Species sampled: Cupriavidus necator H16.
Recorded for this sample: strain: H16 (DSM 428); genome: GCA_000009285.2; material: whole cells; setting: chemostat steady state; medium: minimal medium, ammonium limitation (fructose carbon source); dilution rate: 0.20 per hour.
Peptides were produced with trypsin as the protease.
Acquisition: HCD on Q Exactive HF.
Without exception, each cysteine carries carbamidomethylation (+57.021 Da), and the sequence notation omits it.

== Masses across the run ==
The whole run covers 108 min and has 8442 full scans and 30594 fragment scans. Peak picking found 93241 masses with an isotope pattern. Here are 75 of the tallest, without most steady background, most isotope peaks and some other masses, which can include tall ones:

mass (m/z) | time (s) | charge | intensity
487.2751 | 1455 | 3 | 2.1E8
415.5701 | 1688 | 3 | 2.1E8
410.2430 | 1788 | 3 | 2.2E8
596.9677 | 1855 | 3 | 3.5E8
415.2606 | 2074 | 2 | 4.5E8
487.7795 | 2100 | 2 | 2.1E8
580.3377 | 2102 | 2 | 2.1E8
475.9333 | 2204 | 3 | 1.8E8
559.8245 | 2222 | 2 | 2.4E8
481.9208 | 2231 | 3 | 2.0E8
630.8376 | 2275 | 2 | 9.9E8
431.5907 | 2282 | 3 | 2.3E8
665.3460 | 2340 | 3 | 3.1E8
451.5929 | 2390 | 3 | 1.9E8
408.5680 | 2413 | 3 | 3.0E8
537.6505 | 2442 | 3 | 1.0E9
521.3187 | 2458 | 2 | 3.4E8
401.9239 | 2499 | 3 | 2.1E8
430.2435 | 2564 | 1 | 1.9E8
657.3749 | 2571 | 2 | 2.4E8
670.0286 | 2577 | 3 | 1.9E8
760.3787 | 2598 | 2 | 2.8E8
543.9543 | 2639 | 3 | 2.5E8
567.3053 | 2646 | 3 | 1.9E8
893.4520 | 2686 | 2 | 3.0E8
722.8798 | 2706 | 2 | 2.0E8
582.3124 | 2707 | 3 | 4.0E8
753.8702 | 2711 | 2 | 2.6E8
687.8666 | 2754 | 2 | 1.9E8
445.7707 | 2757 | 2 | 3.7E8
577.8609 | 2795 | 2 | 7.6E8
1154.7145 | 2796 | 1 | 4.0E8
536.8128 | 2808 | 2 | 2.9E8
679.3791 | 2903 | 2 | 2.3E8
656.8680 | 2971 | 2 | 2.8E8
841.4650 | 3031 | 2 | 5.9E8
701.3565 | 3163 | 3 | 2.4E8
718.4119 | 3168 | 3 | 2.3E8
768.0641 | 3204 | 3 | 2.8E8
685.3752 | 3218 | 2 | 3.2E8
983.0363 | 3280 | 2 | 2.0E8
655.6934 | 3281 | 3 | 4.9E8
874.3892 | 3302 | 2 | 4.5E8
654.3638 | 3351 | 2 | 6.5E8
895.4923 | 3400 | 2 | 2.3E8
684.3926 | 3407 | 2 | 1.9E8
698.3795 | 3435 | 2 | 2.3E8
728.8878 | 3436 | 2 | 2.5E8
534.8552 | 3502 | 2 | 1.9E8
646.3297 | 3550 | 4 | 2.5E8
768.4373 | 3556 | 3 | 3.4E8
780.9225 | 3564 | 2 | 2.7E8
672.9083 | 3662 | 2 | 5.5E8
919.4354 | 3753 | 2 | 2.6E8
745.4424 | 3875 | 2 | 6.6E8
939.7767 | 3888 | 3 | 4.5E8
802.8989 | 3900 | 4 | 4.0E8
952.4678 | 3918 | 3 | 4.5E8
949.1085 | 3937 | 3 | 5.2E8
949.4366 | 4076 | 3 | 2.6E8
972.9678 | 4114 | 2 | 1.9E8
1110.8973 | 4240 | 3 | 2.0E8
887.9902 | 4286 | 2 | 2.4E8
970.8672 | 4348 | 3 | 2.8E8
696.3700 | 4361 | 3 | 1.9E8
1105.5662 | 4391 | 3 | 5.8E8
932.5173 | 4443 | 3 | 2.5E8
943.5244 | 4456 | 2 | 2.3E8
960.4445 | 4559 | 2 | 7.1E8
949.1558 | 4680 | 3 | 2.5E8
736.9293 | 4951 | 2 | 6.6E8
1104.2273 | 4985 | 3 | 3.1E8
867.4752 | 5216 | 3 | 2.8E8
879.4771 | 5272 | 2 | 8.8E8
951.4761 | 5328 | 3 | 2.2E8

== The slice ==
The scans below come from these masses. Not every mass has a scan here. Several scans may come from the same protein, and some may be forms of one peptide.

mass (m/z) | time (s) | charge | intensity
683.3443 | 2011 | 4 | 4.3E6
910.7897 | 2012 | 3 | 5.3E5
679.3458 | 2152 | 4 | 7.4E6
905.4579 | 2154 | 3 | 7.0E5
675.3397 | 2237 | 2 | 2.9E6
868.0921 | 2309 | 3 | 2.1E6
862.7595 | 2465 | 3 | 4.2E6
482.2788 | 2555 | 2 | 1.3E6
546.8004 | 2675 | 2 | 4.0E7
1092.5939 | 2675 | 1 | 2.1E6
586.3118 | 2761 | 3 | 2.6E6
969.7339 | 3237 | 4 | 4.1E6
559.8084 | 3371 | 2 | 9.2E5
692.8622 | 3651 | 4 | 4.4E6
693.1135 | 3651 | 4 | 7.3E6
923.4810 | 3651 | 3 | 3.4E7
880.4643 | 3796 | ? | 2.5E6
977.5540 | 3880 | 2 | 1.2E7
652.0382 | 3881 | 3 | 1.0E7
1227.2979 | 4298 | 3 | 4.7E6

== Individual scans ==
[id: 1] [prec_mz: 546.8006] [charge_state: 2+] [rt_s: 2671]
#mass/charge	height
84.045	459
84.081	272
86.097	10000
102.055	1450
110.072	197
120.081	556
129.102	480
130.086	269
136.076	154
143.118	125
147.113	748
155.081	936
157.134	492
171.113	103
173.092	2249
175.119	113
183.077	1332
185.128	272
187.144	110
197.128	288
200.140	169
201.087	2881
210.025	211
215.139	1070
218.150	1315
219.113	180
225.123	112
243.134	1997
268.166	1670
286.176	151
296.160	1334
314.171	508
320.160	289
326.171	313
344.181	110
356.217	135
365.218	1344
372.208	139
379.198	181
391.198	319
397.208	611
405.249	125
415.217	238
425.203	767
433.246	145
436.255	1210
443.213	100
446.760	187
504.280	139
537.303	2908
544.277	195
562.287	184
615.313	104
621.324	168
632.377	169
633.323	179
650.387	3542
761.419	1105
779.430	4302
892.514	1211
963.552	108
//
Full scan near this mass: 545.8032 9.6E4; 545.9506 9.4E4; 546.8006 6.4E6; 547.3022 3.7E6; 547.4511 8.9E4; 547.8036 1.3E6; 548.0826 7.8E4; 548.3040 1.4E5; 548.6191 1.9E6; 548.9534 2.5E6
Sequence: EAIELTAFAK - 0.99
Protein: 4-hydroxy-tetrahydrodipicolinate synthase (dapA, Q0KCC6)
Peak identities:
y1: 147.113
y2: 218.150
y3: 365.218
y4: 436.255
y5: 537.303
y6: 650.387
y7: 779.430
y8: 892.514
y8++: 446.760
y9: 963.552
b2: 201.087
b3: 314.171
b4: 443.213
y1-H2O: 129.102
y1-NH3: 130.086
y2-H2O: 200.140
y6-H2O: 632.377
y7-H2O: 761.419
b2-H2O: 183.077
b3-H2O: 296.160
b4-H2O: 425.203
a1: 102.055
a2: 173.092
a3: 286.176
a4: 415.217
AI-CO internal: 157.134
AI internal: 185.128
LT-CO internal: 187.144
LT-H2O internal: 197.128
LT internal: 215.139
AF internal: 219.113
IE-H2O internal: 225.123
IE internal: 243.134
TAF internal: 320.160
ELT-H2O internal: 326.171
ELT internal: 344.181
IEL internal: 356.217
TAFA internal: 391.198
LTAF internal: 433.246
immonium E-H2O: 84.045
immonium K-NH3: 84.081
immonium L/I: 86.097
immonium F: 120.081

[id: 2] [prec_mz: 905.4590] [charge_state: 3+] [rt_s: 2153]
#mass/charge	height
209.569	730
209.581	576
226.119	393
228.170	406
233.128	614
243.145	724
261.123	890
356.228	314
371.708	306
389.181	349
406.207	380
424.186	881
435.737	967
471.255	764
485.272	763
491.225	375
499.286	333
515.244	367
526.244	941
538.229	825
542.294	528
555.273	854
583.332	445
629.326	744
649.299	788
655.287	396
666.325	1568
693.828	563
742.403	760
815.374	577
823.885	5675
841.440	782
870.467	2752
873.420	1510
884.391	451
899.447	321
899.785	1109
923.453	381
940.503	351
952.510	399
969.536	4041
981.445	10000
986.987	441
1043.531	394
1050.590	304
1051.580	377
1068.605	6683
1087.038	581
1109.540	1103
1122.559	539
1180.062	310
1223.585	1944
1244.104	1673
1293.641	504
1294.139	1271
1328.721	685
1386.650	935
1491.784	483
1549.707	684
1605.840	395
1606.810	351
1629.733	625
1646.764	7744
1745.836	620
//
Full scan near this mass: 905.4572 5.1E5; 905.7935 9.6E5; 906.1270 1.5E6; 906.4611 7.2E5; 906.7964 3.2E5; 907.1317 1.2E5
Sequence: KVGADASLQVVPYYNKPTQEGMYR - 0.99
Protein: 4-hydroxy-tetrahydrodipicolinate synthase (dapA, Q0KCC6)
Peak identities:
y4: 526.244
y5: 655.287
y7: 884.391
y8: 981.445
y8++: 491.225
y9: 1109.540
y9++: 555.273
y10: 1223.585
y11: 1386.650
y11++: 693.828
y12: 1549.707
y13: 1646.764
y13++: 823.885
y14: 1745.836
y14++: 873.420
y16++: 986.987
y17++: 1043.531
y18++: 1087.038
y19++: 1122.559
y20++: 1180.062
y22++: 1244.104
y23++: 1293.641
b2: 228.170
b4: 356.228
b5: 471.255
b6: 542.294
b7: 629.326
b8: 742.403
b8++: 371.708
b9: 870.467
b9++: 435.737
b10: 969.536
b10++: 485.272
b11: 1068.605
b12++: 583.332
b13: 1328.721
b14: 1491.784
b15: 1605.840
y13-NH3: 1629.733
y13-NH3++: 815.374
b10-NH3: 952.510
b11-H2O: 1050.590
b11-NH3: 1051.580
precursor-H2O+++: 899.447
precursor-NH3+++: 899.785
PY-CO internal: 233.128
NK internal: 243.145
PY internal: 261.123
YNK internal: 406.207
PYY internal: 424.186
PYYN internal: 538.229
PYYNK internal: 666.325
y23++ isotope: 1294.139

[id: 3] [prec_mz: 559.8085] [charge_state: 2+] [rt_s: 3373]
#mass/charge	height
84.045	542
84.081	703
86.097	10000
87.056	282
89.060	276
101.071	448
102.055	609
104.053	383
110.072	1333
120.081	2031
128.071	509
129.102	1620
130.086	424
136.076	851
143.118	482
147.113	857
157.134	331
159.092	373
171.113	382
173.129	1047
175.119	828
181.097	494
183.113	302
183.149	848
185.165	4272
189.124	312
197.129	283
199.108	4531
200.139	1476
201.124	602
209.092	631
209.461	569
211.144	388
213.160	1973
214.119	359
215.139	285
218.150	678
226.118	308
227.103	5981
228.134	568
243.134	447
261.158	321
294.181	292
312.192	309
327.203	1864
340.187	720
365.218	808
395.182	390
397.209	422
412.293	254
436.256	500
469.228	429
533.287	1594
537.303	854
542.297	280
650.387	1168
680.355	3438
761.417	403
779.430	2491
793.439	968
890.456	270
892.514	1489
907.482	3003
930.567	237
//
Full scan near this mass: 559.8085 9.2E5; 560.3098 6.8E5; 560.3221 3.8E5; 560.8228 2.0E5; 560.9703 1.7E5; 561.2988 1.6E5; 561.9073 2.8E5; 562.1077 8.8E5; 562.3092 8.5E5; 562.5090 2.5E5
Relative to scan 1, the neutral mass is about 26.02 Da heavier. Shared peaks include scan 1's y1, y2, y3, y4, y5, y6, y7 and y8. Shifted by that mass: that scan's b2 to 227.103, b3 to 340.187, b4 to 469.228.
Sequence: [Delta:H(2)C(2)]-EAIELTAFAK - 0.90
Protein: 4-hydroxy-tetrahydrodipicolinate synthase (dapA, Q0KCC6)
Peak identities:
y1: 147.113
y2: 218.150
y3: 365.218
y4: 436.256
y5: 537.303
y6: 650.387
y7: 779.430
y8: 892.514
b2: 227.103
b3: 340.187
b4: 469.228
y1-H2O: 129.102
y1-NH3: 130.086
y2-H2O: 200.139
y2-NH3: 201.124
y7-H2O: 761.417
b2-H2O: 209.092
a1: 128.071
a2: 199.108
a3: 312.192
LT-H2O internal: 197.129
LT internal: 215.139
IE internal: 243.134
immonium E-H2O: 84.045
immonium K-NH3: 84.081
immonium L/I: 86.097
immonium E: 102.055
immonium F: 120.081

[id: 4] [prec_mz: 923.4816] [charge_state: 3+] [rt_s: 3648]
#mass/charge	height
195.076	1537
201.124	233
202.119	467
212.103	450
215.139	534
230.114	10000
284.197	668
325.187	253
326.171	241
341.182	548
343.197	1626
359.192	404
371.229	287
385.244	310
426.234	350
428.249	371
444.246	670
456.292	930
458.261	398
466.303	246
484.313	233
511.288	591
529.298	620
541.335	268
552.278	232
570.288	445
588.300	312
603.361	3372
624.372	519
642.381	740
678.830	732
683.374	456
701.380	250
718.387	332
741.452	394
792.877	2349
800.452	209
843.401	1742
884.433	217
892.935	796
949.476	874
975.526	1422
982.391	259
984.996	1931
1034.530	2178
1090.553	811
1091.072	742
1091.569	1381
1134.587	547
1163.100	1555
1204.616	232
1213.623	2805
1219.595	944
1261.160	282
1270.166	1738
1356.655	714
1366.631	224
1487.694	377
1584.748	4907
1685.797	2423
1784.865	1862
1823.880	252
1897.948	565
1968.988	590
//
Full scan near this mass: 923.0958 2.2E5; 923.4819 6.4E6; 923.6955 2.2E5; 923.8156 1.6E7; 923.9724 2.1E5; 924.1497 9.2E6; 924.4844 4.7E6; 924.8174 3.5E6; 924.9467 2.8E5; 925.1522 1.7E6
Sequence: TQITGSIVAIVTPMHEDGSLDFPALR - 0.99
Protein: 4-hydroxy-tetrahydrodipicolinate synthase (dapA, Q0KCC6)
Peak identities:
y4: 456.292
y5: 603.361
y6: 718.387
y9: 975.526
y10: 1090.553
y11: 1219.595
y12: 1356.655
y12++: 678.830
y13: 1487.694
y14: 1584.748
y14++: 792.877
y15: 1685.797
y15++: 843.401
y16: 1784.865
y16++: 892.935
y17: 1897.948
y17++: 949.476
y18: 1968.988
y18++: 984.996
y19++: 1034.530
y20++: 1091.072
y21++: 1134.587
y22++: 1163.100
y23++: 1213.623
y24++: 1270.166
b2: 230.114
b3: 343.197
b4: 444.246
b6: 588.300
b7: 701.380
b8: 800.452
y23-H2O++: 1204.616
y24-H2O++: 1261.160
b2-H2O: 212.103
b3-H2O: 325.187
b3-NH3: 326.171
b4-H2O: 426.234
b6-H2O: 570.288
b7-H2O: 683.374
a2: 202.119
SI internal: 201.124
IT internal: 215.139
IVA internal: 284.197
ITGS internal: 359.192
SIVA internal: 371.229
AIVT internal: 385.244
y20++ isotope: 1091.569

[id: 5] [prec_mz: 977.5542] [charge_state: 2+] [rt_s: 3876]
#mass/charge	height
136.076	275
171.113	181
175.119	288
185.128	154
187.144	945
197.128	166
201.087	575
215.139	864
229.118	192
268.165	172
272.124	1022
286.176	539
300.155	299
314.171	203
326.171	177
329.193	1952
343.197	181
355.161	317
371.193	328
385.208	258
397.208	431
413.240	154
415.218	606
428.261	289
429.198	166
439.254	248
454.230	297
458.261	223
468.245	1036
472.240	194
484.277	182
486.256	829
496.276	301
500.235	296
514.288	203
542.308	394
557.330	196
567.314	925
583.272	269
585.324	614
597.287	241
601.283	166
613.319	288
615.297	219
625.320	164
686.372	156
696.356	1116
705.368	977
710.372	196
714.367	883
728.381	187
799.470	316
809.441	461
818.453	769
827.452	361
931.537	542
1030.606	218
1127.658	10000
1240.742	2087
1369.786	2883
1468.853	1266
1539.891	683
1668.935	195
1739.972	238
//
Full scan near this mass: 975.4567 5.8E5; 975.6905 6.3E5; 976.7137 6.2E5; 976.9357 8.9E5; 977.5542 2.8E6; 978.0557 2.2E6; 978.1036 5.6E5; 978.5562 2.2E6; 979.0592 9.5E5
Sequence: TIAEAVELPVLLYNVPGR - 0.99
Protein: 4-hydroxy-tetrahydrodipicolinate synthase (dapA, Q0KCC6)
Peak identities:
y1: 175.119
y3: 329.193
y4: 428.261
y5: 542.308
y6: 705.368
y7: 818.453
y8: 931.537
y9: 1030.606
y10: 1127.658
y11: 1240.742
y12: 1369.786
y13: 1468.853
y14: 1539.891
y15: 1668.935
y16: 1739.972
b2: 215.139
b3: 286.176
b4: 415.218
b5: 486.256
b6: 585.324
b7: 714.367
b8: 827.452
b2-H2O: 197.128
b3-H2O: 268.165
b4-H2O: 397.208
b5-H2O: 468.245
b6-H2O: 567.314
b7-H2O: 696.356
b8-H2O: 809.441
a2: 187.144
a5: 458.261
a6: 557.330
a7: 686.372
AV internal: 171.113
IA internal: 185.128
AE internal: 201.087
VE internal: 229.118
AEA internal: 272.124
EAV internal: 300.155
IAE internal: 314.171
AEAV internal: 371.193
IAEA internal: 385.208
AVEL internal: 413.240
EAVE internal: 429.198
VELP internal: 439.254
immonium Y: 136.076

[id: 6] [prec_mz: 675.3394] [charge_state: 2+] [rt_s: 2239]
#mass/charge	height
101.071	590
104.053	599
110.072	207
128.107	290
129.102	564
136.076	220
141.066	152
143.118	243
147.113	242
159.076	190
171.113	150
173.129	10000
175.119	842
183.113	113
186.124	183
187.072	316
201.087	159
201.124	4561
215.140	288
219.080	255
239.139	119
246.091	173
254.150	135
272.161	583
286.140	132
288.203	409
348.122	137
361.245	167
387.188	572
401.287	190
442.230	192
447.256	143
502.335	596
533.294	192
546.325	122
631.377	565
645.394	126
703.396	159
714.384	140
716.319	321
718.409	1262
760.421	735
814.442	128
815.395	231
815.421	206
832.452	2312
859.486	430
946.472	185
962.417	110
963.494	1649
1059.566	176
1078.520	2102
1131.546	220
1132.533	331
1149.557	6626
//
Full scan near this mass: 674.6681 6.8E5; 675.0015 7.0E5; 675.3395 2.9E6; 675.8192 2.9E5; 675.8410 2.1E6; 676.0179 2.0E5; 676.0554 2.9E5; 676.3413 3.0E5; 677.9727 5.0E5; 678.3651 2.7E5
Sequence: TVADMNSETILR - 0.99
Protein: 4-hydroxy-tetrahydrodipicolinate synthase (dapA, Q0KCC6)
Peak identities:
y1: 175.119
y2: 288.203
y3: 401.287
y4: 502.335
y5: 631.377
y6: 718.409
y7: 832.452
y8: 963.494
y9: 1078.520
y10: 1149.557
b2: 201.124
b3: 272.161
b4: 387.188
y7-H2O: 814.442
y7-NH3: 815.421
y8-NH3: 946.472
y10-H2O: 1131.546
y10-NH3: 1132.533
b2-H2O: 183.113
b3-H2O: 254.150
a2: 173.129
VA-CO internal: 143.118
AD-CO internal: 159.076
VA internal: 171.113
AD internal: 187.072
TI internal: 215.140
MN internal: 246.091
VAD internal: 286.140
immonium M: 104.053

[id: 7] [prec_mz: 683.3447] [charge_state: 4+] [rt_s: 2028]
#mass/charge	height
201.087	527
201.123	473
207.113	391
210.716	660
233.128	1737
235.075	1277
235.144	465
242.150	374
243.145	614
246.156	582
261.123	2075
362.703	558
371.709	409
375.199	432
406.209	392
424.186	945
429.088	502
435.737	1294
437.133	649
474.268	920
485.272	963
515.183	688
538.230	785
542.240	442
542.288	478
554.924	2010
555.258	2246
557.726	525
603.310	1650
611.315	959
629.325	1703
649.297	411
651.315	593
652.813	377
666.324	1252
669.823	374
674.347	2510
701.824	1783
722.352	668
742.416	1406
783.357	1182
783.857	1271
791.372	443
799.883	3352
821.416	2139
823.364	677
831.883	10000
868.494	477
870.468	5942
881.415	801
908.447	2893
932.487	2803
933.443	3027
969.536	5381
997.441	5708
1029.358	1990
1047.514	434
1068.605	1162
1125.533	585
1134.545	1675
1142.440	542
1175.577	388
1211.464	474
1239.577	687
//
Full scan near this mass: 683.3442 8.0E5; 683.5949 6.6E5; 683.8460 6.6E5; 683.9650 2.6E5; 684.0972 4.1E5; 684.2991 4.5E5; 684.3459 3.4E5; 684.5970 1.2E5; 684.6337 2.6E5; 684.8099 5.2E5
Relative to scan 2, this peptide measures about 15.99 Da heavier. Recurring here: scan 2's b7, b8, b8++, b9, b9++, b10, b10++ and b11. Moved by the same mass, divided by the ion's charge: scan 2's y4 to 542.240, y8 to 997.441, y9 to 1125.533, y10 to 1239.577, y11++ to 701.824.
Sequence: KVGADASLQVVPYYNKPTQEGM[Oxidation]YR - 0.99
Protein: 4-hydroxy-tetrahydrodipicolinate synthase (dapA, Q0KCC6)
Peak identities:
y4: 542.240
y8: 997.441
y9: 1125.533
y10: 1239.577
y11++: 701.824
y12++: 783.357
y13++: 831.883
y13+++: 554.924
y14++: 881.415
b6: 542.288
b7: 629.325
b8: 742.416
b8++: 371.709
b9: 870.468
b9++: 435.737
b10: 969.536
b10++: 485.272
b11: 1068.605
y8-CH4SO: 933.443
y10-CH4SO: 1175.577
y11-CH4SO++: 669.823
y13-CH4SO++: 799.883
y13-NH3++: 823.364
b7-H2O: 611.315
b8-H2O++: 362.703
SL internal: 201.123
PY-CO internal: 233.128
LQ internal: 242.150
NK internal: 243.145
PY internal: 261.123
YNK internal: 406.209
PYY internal: 424.186
PYYN internal: 538.230
PYYNK internal: 666.324
y13+++ isotope: 555.258
y12++ isotope: 783.857
Another precursor seems to contribute: AEM[Oxidation]GEHDENISFAEVEAR, 3+, precursor 683.97. Ions: b2 201.087, y2 246.156, y3 375.199, y4 474.268, y5 603.310, y6 674.347, y7 821.416, y8 908.447, b9 1029.358, b10 1142.440

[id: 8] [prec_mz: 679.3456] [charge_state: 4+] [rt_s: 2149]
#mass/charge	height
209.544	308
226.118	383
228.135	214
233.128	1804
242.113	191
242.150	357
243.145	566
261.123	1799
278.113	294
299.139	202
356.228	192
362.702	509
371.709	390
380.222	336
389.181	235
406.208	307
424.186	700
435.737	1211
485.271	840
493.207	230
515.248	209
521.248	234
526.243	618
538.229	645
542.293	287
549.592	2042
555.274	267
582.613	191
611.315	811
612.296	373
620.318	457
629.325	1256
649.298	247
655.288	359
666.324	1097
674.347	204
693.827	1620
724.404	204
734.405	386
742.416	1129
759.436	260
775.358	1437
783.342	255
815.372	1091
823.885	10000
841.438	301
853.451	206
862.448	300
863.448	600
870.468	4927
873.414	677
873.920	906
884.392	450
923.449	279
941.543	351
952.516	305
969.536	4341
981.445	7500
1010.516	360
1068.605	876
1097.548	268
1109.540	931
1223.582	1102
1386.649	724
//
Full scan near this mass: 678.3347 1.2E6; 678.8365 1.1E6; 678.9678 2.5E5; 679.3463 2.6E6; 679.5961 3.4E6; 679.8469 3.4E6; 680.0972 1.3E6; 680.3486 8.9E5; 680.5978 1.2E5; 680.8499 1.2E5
Same neutral mass as scan 2, at another charge and at about the same time. The peaks in common include that scan's y8, y9, y9++, y10, y11, y11++, y13++ and y14++.
Sequence: KVGADASLQVVPYYNKPTQEGMYR - 0.99
Protein: 4-hydroxy-tetrahydrodipicolinate synthase (dapA, Q0KCC6)
Peak identities:
y4: 526.243
y5: 655.288
y6: 783.342
y7: 884.392
y8: 981.445
y9: 1109.540
y9++: 555.274
y10: 1223.582
y10++: 612.296
y11: 1386.649
y11++: 693.827
y12++: 775.358
y13++: 823.885
y13+++: 549.592
y14++: 873.414
y14+++: 582.613
b4: 356.228
b6: 542.293
b7: 629.325
b8: 742.416
b8++: 371.709
b9: 870.468
b9++: 435.737
b10: 969.536
b10++: 485.271
b11: 1068.605
y13-NH3++: 815.372
b7-H2O: 611.315
b8-H2O: 724.404
b8-H2O++: 362.702
b10-NH3: 952.516
a10: 941.543
QV internal: 228.135
PY-CO internal: 233.128
LQ internal: 242.150
NK internal: 243.145
PY internal: 261.123
YN internal: 278.113
YNK internal: 406.208
PYY internal: 424.186
PYYN internal: 538.229
PYYNK internal: 666.324
y14++ isotope: 873.920

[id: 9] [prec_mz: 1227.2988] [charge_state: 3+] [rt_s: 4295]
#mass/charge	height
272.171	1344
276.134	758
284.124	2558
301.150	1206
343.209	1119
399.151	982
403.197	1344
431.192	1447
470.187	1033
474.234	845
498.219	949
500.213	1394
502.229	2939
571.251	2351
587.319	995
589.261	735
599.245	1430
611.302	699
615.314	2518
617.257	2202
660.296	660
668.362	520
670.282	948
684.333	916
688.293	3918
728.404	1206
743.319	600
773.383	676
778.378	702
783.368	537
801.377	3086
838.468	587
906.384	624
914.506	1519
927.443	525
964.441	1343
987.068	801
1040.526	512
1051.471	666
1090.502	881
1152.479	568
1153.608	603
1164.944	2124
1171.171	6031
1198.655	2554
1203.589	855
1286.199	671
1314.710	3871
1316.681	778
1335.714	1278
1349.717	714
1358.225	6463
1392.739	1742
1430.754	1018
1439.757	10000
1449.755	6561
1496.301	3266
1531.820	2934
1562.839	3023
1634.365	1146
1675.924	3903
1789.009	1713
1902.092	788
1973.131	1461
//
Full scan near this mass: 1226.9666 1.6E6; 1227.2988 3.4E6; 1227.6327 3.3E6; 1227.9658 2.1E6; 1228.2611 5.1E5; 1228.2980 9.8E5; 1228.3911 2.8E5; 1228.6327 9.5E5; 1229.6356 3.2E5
Sequence: DAPEGFAIYSGDDPTAVALILLGGHGNISVTANVAPR as its M+1 isotope - 0.99
Protein: 4-hydroxy-tetrahydrodipicolinate synthase (dapA, Q0KCC6)
Peak identities:
y2: 272.171
y3: 343.209
y7: 728.404
y9: 914.506
y12: 1198.655
y13: 1335.714
y13++: 668.362
y14: 1392.739
y15: 1449.755
y16: 1562.839
y17: 1675.924
y17++: 838.468
y18: 1789.009
y19: 1902.092
y20: 1973.131
y20++: 987.068
y24++: 1171.171
y26++: 1286.199
y27++: 1314.710
y28++: 1358.225
y29++: 1439.757
y30++: 1496.301
y31++: 1531.820
y35+++: 1164.944
b3: 284.124
b5: 470.187
b6: 617.257
b7: 688.293
b8: 801.377
b9: 964.441
b10: 1051.471
y28-NH3++: 1349.717
y29-H2O++: 1430.754
b6-H2O: 599.245
b7-H2O: 670.282
b8-H2O: 783.368
a6: 589.261
a7: 660.296
a8: 773.383
GFA internal: 276.134
PEGF internal: 431.192
PEGFA internal: 502.229
PEGFAI internal: 615.314

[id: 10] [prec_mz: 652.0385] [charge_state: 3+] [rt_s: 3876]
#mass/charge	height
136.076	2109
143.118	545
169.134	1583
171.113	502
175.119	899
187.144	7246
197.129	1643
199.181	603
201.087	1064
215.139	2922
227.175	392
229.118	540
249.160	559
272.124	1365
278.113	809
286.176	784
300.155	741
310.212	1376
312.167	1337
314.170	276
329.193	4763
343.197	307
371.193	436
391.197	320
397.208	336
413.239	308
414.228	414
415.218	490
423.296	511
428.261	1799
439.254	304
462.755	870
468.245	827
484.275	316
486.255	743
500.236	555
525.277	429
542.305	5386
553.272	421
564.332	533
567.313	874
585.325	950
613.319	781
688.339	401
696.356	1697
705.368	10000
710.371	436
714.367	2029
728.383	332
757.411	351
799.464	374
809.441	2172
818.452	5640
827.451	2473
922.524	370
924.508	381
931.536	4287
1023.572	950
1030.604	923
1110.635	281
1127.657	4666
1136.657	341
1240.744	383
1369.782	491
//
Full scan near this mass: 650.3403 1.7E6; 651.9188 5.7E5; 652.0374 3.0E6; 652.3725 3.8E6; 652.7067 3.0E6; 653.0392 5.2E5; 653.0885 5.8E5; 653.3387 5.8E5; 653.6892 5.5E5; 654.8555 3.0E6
Same neutral mass as scan 5, at another charge and at about the same time. Shared peaks include that scan's y5, y6, y7, y8, y9, y10, y11 and y12.
Sequence: TIAEAVELPVLLYNVPGR - 0.99
Protein: 4-hydroxy-tetrahydrodipicolinate synthase (dapA, Q0KCC6)
Peak identities:
y1: 175.119
y3: 329.193
y4: 428.261
y5: 542.305
y6: 705.368
y7: 818.452
y8: 931.536
y9: 1030.604
y10: 1127.657
y10++: 564.332
y11: 1240.744
y12: 1369.782
b2: 215.139
b3: 286.176
b4: 415.218
b5: 486.255
b6: 585.325
b7: 714.367
b8: 827.451
b9: 924.508
b10: 1023.572
b11: 1136.657
y3-NH3: 312.167
y5-NH3: 525.277
y6-NH3: 688.339
y10-NH3: 1110.635
b2-H2O: 197.129
b4-H2O: 397.208
b5-H2O: 468.245
b6-H2O: 567.313
b7-H2O: 696.356
b8-H2O: 809.441
a2: 187.144
AV-CO internal: 143.118
AV internal: 171.113
LL-CO internal: 199.181
AE internal: 201.087
LL internal: 227.175
VE internal: 229.118
AEA internal: 272.124
YN internal: 278.113
EAV internal: 300.155
LPV internal: 310.212
IAE internal: 314.170
AEAV internal: 371.193
LYN internal: 391.197
AVEL internal: 413.239
LPVL internal: 423.296
VELP internal: 439.254
immonium Y: 136.076

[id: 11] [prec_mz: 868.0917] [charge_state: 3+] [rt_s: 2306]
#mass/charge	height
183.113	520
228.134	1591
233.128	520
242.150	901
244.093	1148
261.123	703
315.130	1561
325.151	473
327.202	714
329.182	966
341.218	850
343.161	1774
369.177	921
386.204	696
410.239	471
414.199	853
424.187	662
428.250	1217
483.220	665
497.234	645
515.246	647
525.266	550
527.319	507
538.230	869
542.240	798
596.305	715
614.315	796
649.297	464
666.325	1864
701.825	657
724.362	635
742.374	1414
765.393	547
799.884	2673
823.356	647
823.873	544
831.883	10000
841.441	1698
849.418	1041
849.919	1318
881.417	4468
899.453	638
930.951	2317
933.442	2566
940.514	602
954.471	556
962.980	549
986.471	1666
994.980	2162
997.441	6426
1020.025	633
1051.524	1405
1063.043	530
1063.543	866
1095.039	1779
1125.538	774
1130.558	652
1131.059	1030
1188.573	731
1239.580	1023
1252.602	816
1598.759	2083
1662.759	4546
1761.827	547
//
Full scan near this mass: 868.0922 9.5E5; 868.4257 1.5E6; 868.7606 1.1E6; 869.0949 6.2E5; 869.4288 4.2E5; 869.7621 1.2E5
Compared with scan 7, the neutral mass is about 128.10 Da lighter. The peaks in common include that scan's y4, y8, y9, y10, y11++, y13++ and y14++. Shifted by that mass: that scan's b6 to 414.199 (b5 here), b8 to 614.315 (b7 here), b9 to 742.374 (b8 here), b10 to 841.441 (b9 here), b11 to 940.514 (b10 here).
Sequence: VGADASLQVVPYYNKPTQEGM[Oxidation]YR - 0.99
Protein: 4-hydroxy-tetrahydrodipicolinate synthase (dapA, Q0KCC6)
Peak identities:
y4: 542.240
y8: 997.441
y9: 1125.538
y10: 1239.580
y11++: 701.825
y13: 1662.759
y13++: 831.883
y14: 1761.827
y14++: 881.417
y15++: 930.951
y16++: 994.980
y17++: 1051.524
y18++: 1095.039
y19++: 1130.558
b3: 228.134
b4: 343.161
b5: 414.199
b7: 614.315
b8: 742.374
b9: 841.441
b10: 940.514
y8-CH4SO: 933.442
y13-CH4SO: 1598.759
y13-CH4SO++: 799.884
y14-CH4SO++: 849.418
y16-CH4SO++: 962.980
y16-NH3++: 986.471
y18-CH4SO++: 1063.043
b4-H2O: 325.151
b6-H2O: 483.220
b7-H2O: 596.305
b8-H2O: 724.362
a5: 386.204
PY-CO internal: 233.128
LQ internal: 242.150
GAD internal: 244.093
PY internal: 261.123
QEG internal: 315.130
QVV internal: 327.202
SLQ internal: 329.182
LQV internal: 341.218
PYY internal: 424.187
SLQV internal: 428.250
PYYN internal: 538.230
PYYNK internal: 666.325
y14-CH4SO++ isotope: 849.919
y18-CH4SO++ isotope: 1063.543
y19++ isotope: 1131.059

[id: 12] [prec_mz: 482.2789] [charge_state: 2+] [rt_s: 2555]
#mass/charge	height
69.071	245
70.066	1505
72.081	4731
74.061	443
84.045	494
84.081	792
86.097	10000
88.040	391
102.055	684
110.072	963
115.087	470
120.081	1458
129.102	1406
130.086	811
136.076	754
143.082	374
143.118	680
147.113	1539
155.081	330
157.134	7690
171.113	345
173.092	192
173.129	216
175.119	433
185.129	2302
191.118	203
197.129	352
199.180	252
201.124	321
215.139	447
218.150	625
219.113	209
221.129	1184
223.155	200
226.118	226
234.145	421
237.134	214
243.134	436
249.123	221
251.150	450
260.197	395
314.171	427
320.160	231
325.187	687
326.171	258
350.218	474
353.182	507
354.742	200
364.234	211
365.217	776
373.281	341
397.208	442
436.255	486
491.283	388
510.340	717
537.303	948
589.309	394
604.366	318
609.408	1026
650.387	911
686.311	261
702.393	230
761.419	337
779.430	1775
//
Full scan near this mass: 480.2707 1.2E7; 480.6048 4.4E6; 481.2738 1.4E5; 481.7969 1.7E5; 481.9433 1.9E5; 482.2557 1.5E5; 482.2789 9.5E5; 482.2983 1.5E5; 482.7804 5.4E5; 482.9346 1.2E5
Relative to scan 1, the neutral mass is about 129.04 Da lighter. Shared peaks include that scan's y1, y2, y3, y4, y5, y6 and y7. Shifted by that mass: scan 1's b3 to 185.129 (b2 here), b4 to 314.171 (b3 here).
Sequence: AIELTAFAK - 0.99
Protein: 4-hydroxy-tetrahydrodipicolinate synthase (dapA, Q0KCC6)
Peak identities:
y1: 147.113
y2: 218.150
y3: 365.217
y4: 436.255
y5: 537.303
y6: 650.387
y7: 779.430
b2: 185.129
b3: 314.171
y1-H2O: 129.102
y1-NH3: 130.086
y2-NH3: 201.124
y7-H2O: 761.419
a2: 157.134
TA-H2O internal: 155.081
TA internal: 173.092
AF-CO internal: 191.118
LT-H2O internal: 197.129
LT internal: 215.139
AF internal: 219.113
IE internal: 243.134
TAF internal: 320.160
immonium T: 74.061
immonium E-H2O: 84.045
immonium K-NH3: 84.081
immonium L/I: 86.097
immonium E: 102.055
immonium F: 120.081

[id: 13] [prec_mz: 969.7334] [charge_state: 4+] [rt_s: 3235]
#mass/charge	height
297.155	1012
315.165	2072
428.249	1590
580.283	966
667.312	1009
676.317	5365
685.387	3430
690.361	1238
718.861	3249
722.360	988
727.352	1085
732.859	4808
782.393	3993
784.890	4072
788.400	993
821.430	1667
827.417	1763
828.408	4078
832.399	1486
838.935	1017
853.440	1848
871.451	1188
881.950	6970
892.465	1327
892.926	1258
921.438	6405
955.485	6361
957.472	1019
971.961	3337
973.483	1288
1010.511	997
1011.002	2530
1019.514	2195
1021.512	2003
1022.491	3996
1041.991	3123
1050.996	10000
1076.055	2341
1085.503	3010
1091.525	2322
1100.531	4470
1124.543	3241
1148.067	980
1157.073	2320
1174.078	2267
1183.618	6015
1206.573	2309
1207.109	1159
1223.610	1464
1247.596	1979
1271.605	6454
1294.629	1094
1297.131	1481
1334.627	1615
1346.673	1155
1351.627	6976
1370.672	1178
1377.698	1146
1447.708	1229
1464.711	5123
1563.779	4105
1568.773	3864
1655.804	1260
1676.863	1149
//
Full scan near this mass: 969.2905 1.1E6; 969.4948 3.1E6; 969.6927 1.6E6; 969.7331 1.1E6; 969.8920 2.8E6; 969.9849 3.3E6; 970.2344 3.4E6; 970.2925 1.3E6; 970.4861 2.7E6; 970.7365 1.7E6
Sequence: ALVDWHVAEGTDGIVIVGTTGESPTVSVEEHCELIR - 0.99
Protein: 4-hydroxy-tetrahydrodipicolinate synthase (dapA, Q0KCC6)
Peak identities:
y5: 690.361
y6: 827.417
y8: 1085.503
y10: 1271.605
y11: 1370.672
y13: 1568.773
y13++: 784.890
y14: 1655.804
y14++: 828.408
y15++: 892.926
y16++: 921.438
y17++: 971.961
y18++: 1022.491
y19++: 1050.996
y20++: 1100.531
y21++: 1157.073
b6: 722.360
b7: 821.430
b8: 892.465
b9: 1021.512
b13: 1351.627
b13++: 676.317
b14: 1464.711
b14++: 732.859
b15: 1563.779
b15++: 782.393
b16: 1676.863
b16++: 838.935
b27++: 1346.673
y12-H2O++: 727.352
y19-H2O++: 1041.991
y20-H2O++: 1091.525
y21-H2O++: 1148.067
b13-H2O++: 667.312

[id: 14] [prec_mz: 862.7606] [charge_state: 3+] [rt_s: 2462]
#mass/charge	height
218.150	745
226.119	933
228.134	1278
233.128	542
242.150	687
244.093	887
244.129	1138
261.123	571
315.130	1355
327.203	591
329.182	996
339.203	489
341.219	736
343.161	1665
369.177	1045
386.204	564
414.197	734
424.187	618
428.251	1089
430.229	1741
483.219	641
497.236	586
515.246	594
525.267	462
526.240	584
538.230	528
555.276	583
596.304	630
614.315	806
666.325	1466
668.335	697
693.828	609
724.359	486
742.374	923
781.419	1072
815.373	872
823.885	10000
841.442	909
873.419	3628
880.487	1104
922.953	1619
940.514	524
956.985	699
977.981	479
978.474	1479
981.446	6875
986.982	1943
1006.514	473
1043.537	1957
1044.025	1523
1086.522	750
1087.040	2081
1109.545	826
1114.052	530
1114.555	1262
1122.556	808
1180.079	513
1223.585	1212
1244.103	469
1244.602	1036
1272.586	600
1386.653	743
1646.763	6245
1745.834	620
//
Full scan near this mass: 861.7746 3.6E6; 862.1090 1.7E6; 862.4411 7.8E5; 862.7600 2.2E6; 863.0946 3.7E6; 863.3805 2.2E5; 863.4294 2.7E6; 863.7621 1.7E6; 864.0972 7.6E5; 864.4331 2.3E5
Compared with scan 11, this peptide measures about 15.99 Da lighter. Recurring here: scan 11's b3, b4, b5, b7, b8, b9 and b10. Shifted by that mass, divided by the ion's charge: scan 11's y4 to 526.240, y8 to 981.446, y9 to 1109.545, y10 to 1223.585, y11++ to 693.828.
Sequence: VGADASLQVVPYYNKPTQEGMYR - 0.99
Protein: 4-hydroxy-tetrahydrodipicolinate synthase (dapA, Q0KCC6)
Peak identities:
y4: 526.240
y8: 981.446
y9: 1109.545
y9++: 555.276
y10: 1223.585
y11: 1386.653
y11++: 693.828
y13: 1646.763
y13++: 823.885
y14: 1745.834
y14++: 873.419
y15++: 922.953
y16++: 986.982
y18++: 1087.040
y19++: 1122.556
y20++: 1180.079
y22++: 1244.103
b3: 228.134
b4: 343.161
b5: 414.197
b7: 614.315
b8: 742.374
b9: 841.442
b10: 940.514
y13-NH3++: 815.373
y16-H2O++: 977.981
y16-NH3++: 978.474
y19-NH3++: 1114.052
b6-H2O: 483.219
b7-H2O: 596.304
b8-H2O: 724.359
a5: 386.204
PY-CO internal: 233.128
LQ internal: 242.150
GAD internal: 244.093
PY internal: 261.123
QEG internal: 315.130
QVV internal: 327.203
SLQ internal: 329.182
LQV internal: 341.219
PYY internal: 424.187
SLQV internal: 428.251
PYYN internal: 538.230
PYYNK internal: 666.325
y19-NH3++ isotope: 1114.555
y22++ isotope: 1244.602

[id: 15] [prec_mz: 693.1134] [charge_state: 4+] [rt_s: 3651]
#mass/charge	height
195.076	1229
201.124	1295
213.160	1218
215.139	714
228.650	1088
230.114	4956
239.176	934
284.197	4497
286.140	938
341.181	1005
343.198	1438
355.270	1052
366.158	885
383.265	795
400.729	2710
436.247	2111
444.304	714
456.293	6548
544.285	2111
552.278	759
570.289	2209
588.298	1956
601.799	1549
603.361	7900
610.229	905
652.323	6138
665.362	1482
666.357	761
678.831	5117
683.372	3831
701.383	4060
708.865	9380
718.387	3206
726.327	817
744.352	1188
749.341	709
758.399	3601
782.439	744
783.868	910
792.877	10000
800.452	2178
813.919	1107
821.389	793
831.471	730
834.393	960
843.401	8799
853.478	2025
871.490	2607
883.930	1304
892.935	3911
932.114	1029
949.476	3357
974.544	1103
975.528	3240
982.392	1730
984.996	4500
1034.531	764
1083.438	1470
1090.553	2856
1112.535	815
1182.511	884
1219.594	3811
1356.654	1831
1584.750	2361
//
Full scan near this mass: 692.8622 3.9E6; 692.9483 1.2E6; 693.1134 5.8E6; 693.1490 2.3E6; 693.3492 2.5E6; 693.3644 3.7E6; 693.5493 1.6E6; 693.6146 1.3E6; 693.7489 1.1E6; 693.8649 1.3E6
Sequence: TQITGSIVAIVTPMHEDGSLDFPALR as its M+1 isotope - 0.99
Protein: 4-hydroxy-tetrahydrodipicolinate synthase (dapA, Q0KCC6)
Peak identities:
y4: 456.293
y4++: 228.650
y5: 603.361
y6: 718.387
y7: 831.471
y9: 975.528
y10: 1090.553
y11: 1219.594
y12: 1356.654
y12++: 678.831
y13++: 744.352
y14: 1584.750
y14++: 792.877
y15++: 843.401
y16++: 892.935
y17++: 949.476
y18++: 984.996
y19++: 1034.531
b2: 230.114
b3: 343.198
b6: 588.298
b7: 701.383
b8: 800.452
b9: 871.490
y14-H2O++: 783.868
y15-H2O++: 834.393
y16-H2O++: 883.930
b6-H2O: 570.289
b7-H2O: 683.372
b8-H2O: 782.439
b9-H2O: 853.478
SI internal: 201.124
IV internal: 213.160
IT internal: 215.139
IVA internal: 284.197
PMH internal: 366.158
VAIV internal: 383.265
PMHED internal: 610.229

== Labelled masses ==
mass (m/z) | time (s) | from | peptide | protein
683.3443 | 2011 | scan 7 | KVGADASLQVVPYYNKPTQEGM[Oxidation]YR | dapA
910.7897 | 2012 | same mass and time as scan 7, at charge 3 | KVGADASLQVVPYYNKPTQEGM[Oxidation]YR | dapA
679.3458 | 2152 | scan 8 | KVGADASLQVVPYYNKPTQEGMYR | dapA
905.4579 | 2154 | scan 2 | KVGADASLQVVPYYNKPTQEGMYR | dapA
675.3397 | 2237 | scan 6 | TVADMNSETILR | dapA
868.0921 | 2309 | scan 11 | VGADASLQVVPYYNKPTQEGM[Oxidation]YR | dapA
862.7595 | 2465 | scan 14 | VGADASLQVVPYYNKPTQEGMYR | dapA
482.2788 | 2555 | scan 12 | AIELTAFAK | dapA
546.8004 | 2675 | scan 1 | EAIELTAFAK | dapA
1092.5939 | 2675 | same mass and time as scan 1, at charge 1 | EAIELTAFAK | dapA
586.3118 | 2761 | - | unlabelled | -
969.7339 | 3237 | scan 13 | ALVDWHVAEGTDGIVIVGTTGESPTVSVEEHCELIR | dapA
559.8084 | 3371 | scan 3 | [Delta:H(2)C(2)]-EAIELTAFAK | dapA
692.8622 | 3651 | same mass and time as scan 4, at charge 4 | TQITGSIVAIVTPMHEDGSLDFPALR | dapA
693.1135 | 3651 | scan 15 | TQITGSIVAIVTPMHEDGSLDFPALR as its M+1 isotope | dapA
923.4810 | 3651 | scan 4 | TQITGSIVAIVTPMHEDGSLDFPALR | dapA
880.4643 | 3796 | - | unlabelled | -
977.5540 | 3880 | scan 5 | TIAEAVELPVLLYNVPGR | dapA
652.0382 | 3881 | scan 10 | TIAEAVELPVLLYNVPGR | dapA
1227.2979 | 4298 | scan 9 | DAPEGFAIYSGDDPTAVALILLGGHGNISVTANVAPR as its M+1 isotope | dapA

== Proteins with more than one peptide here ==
- Scans 1, 2, 3, 4, 5, 6, 7, 8, 9, 10, 11, 12, 13, 14 and 15: 9 peptides of 4-hydroxy-tetrahydrodipicolinate synthase (dapA, Q0KCC6). These scans cover residues 2-63, 86-119, 123-152 and 178-214 of its 294 residues.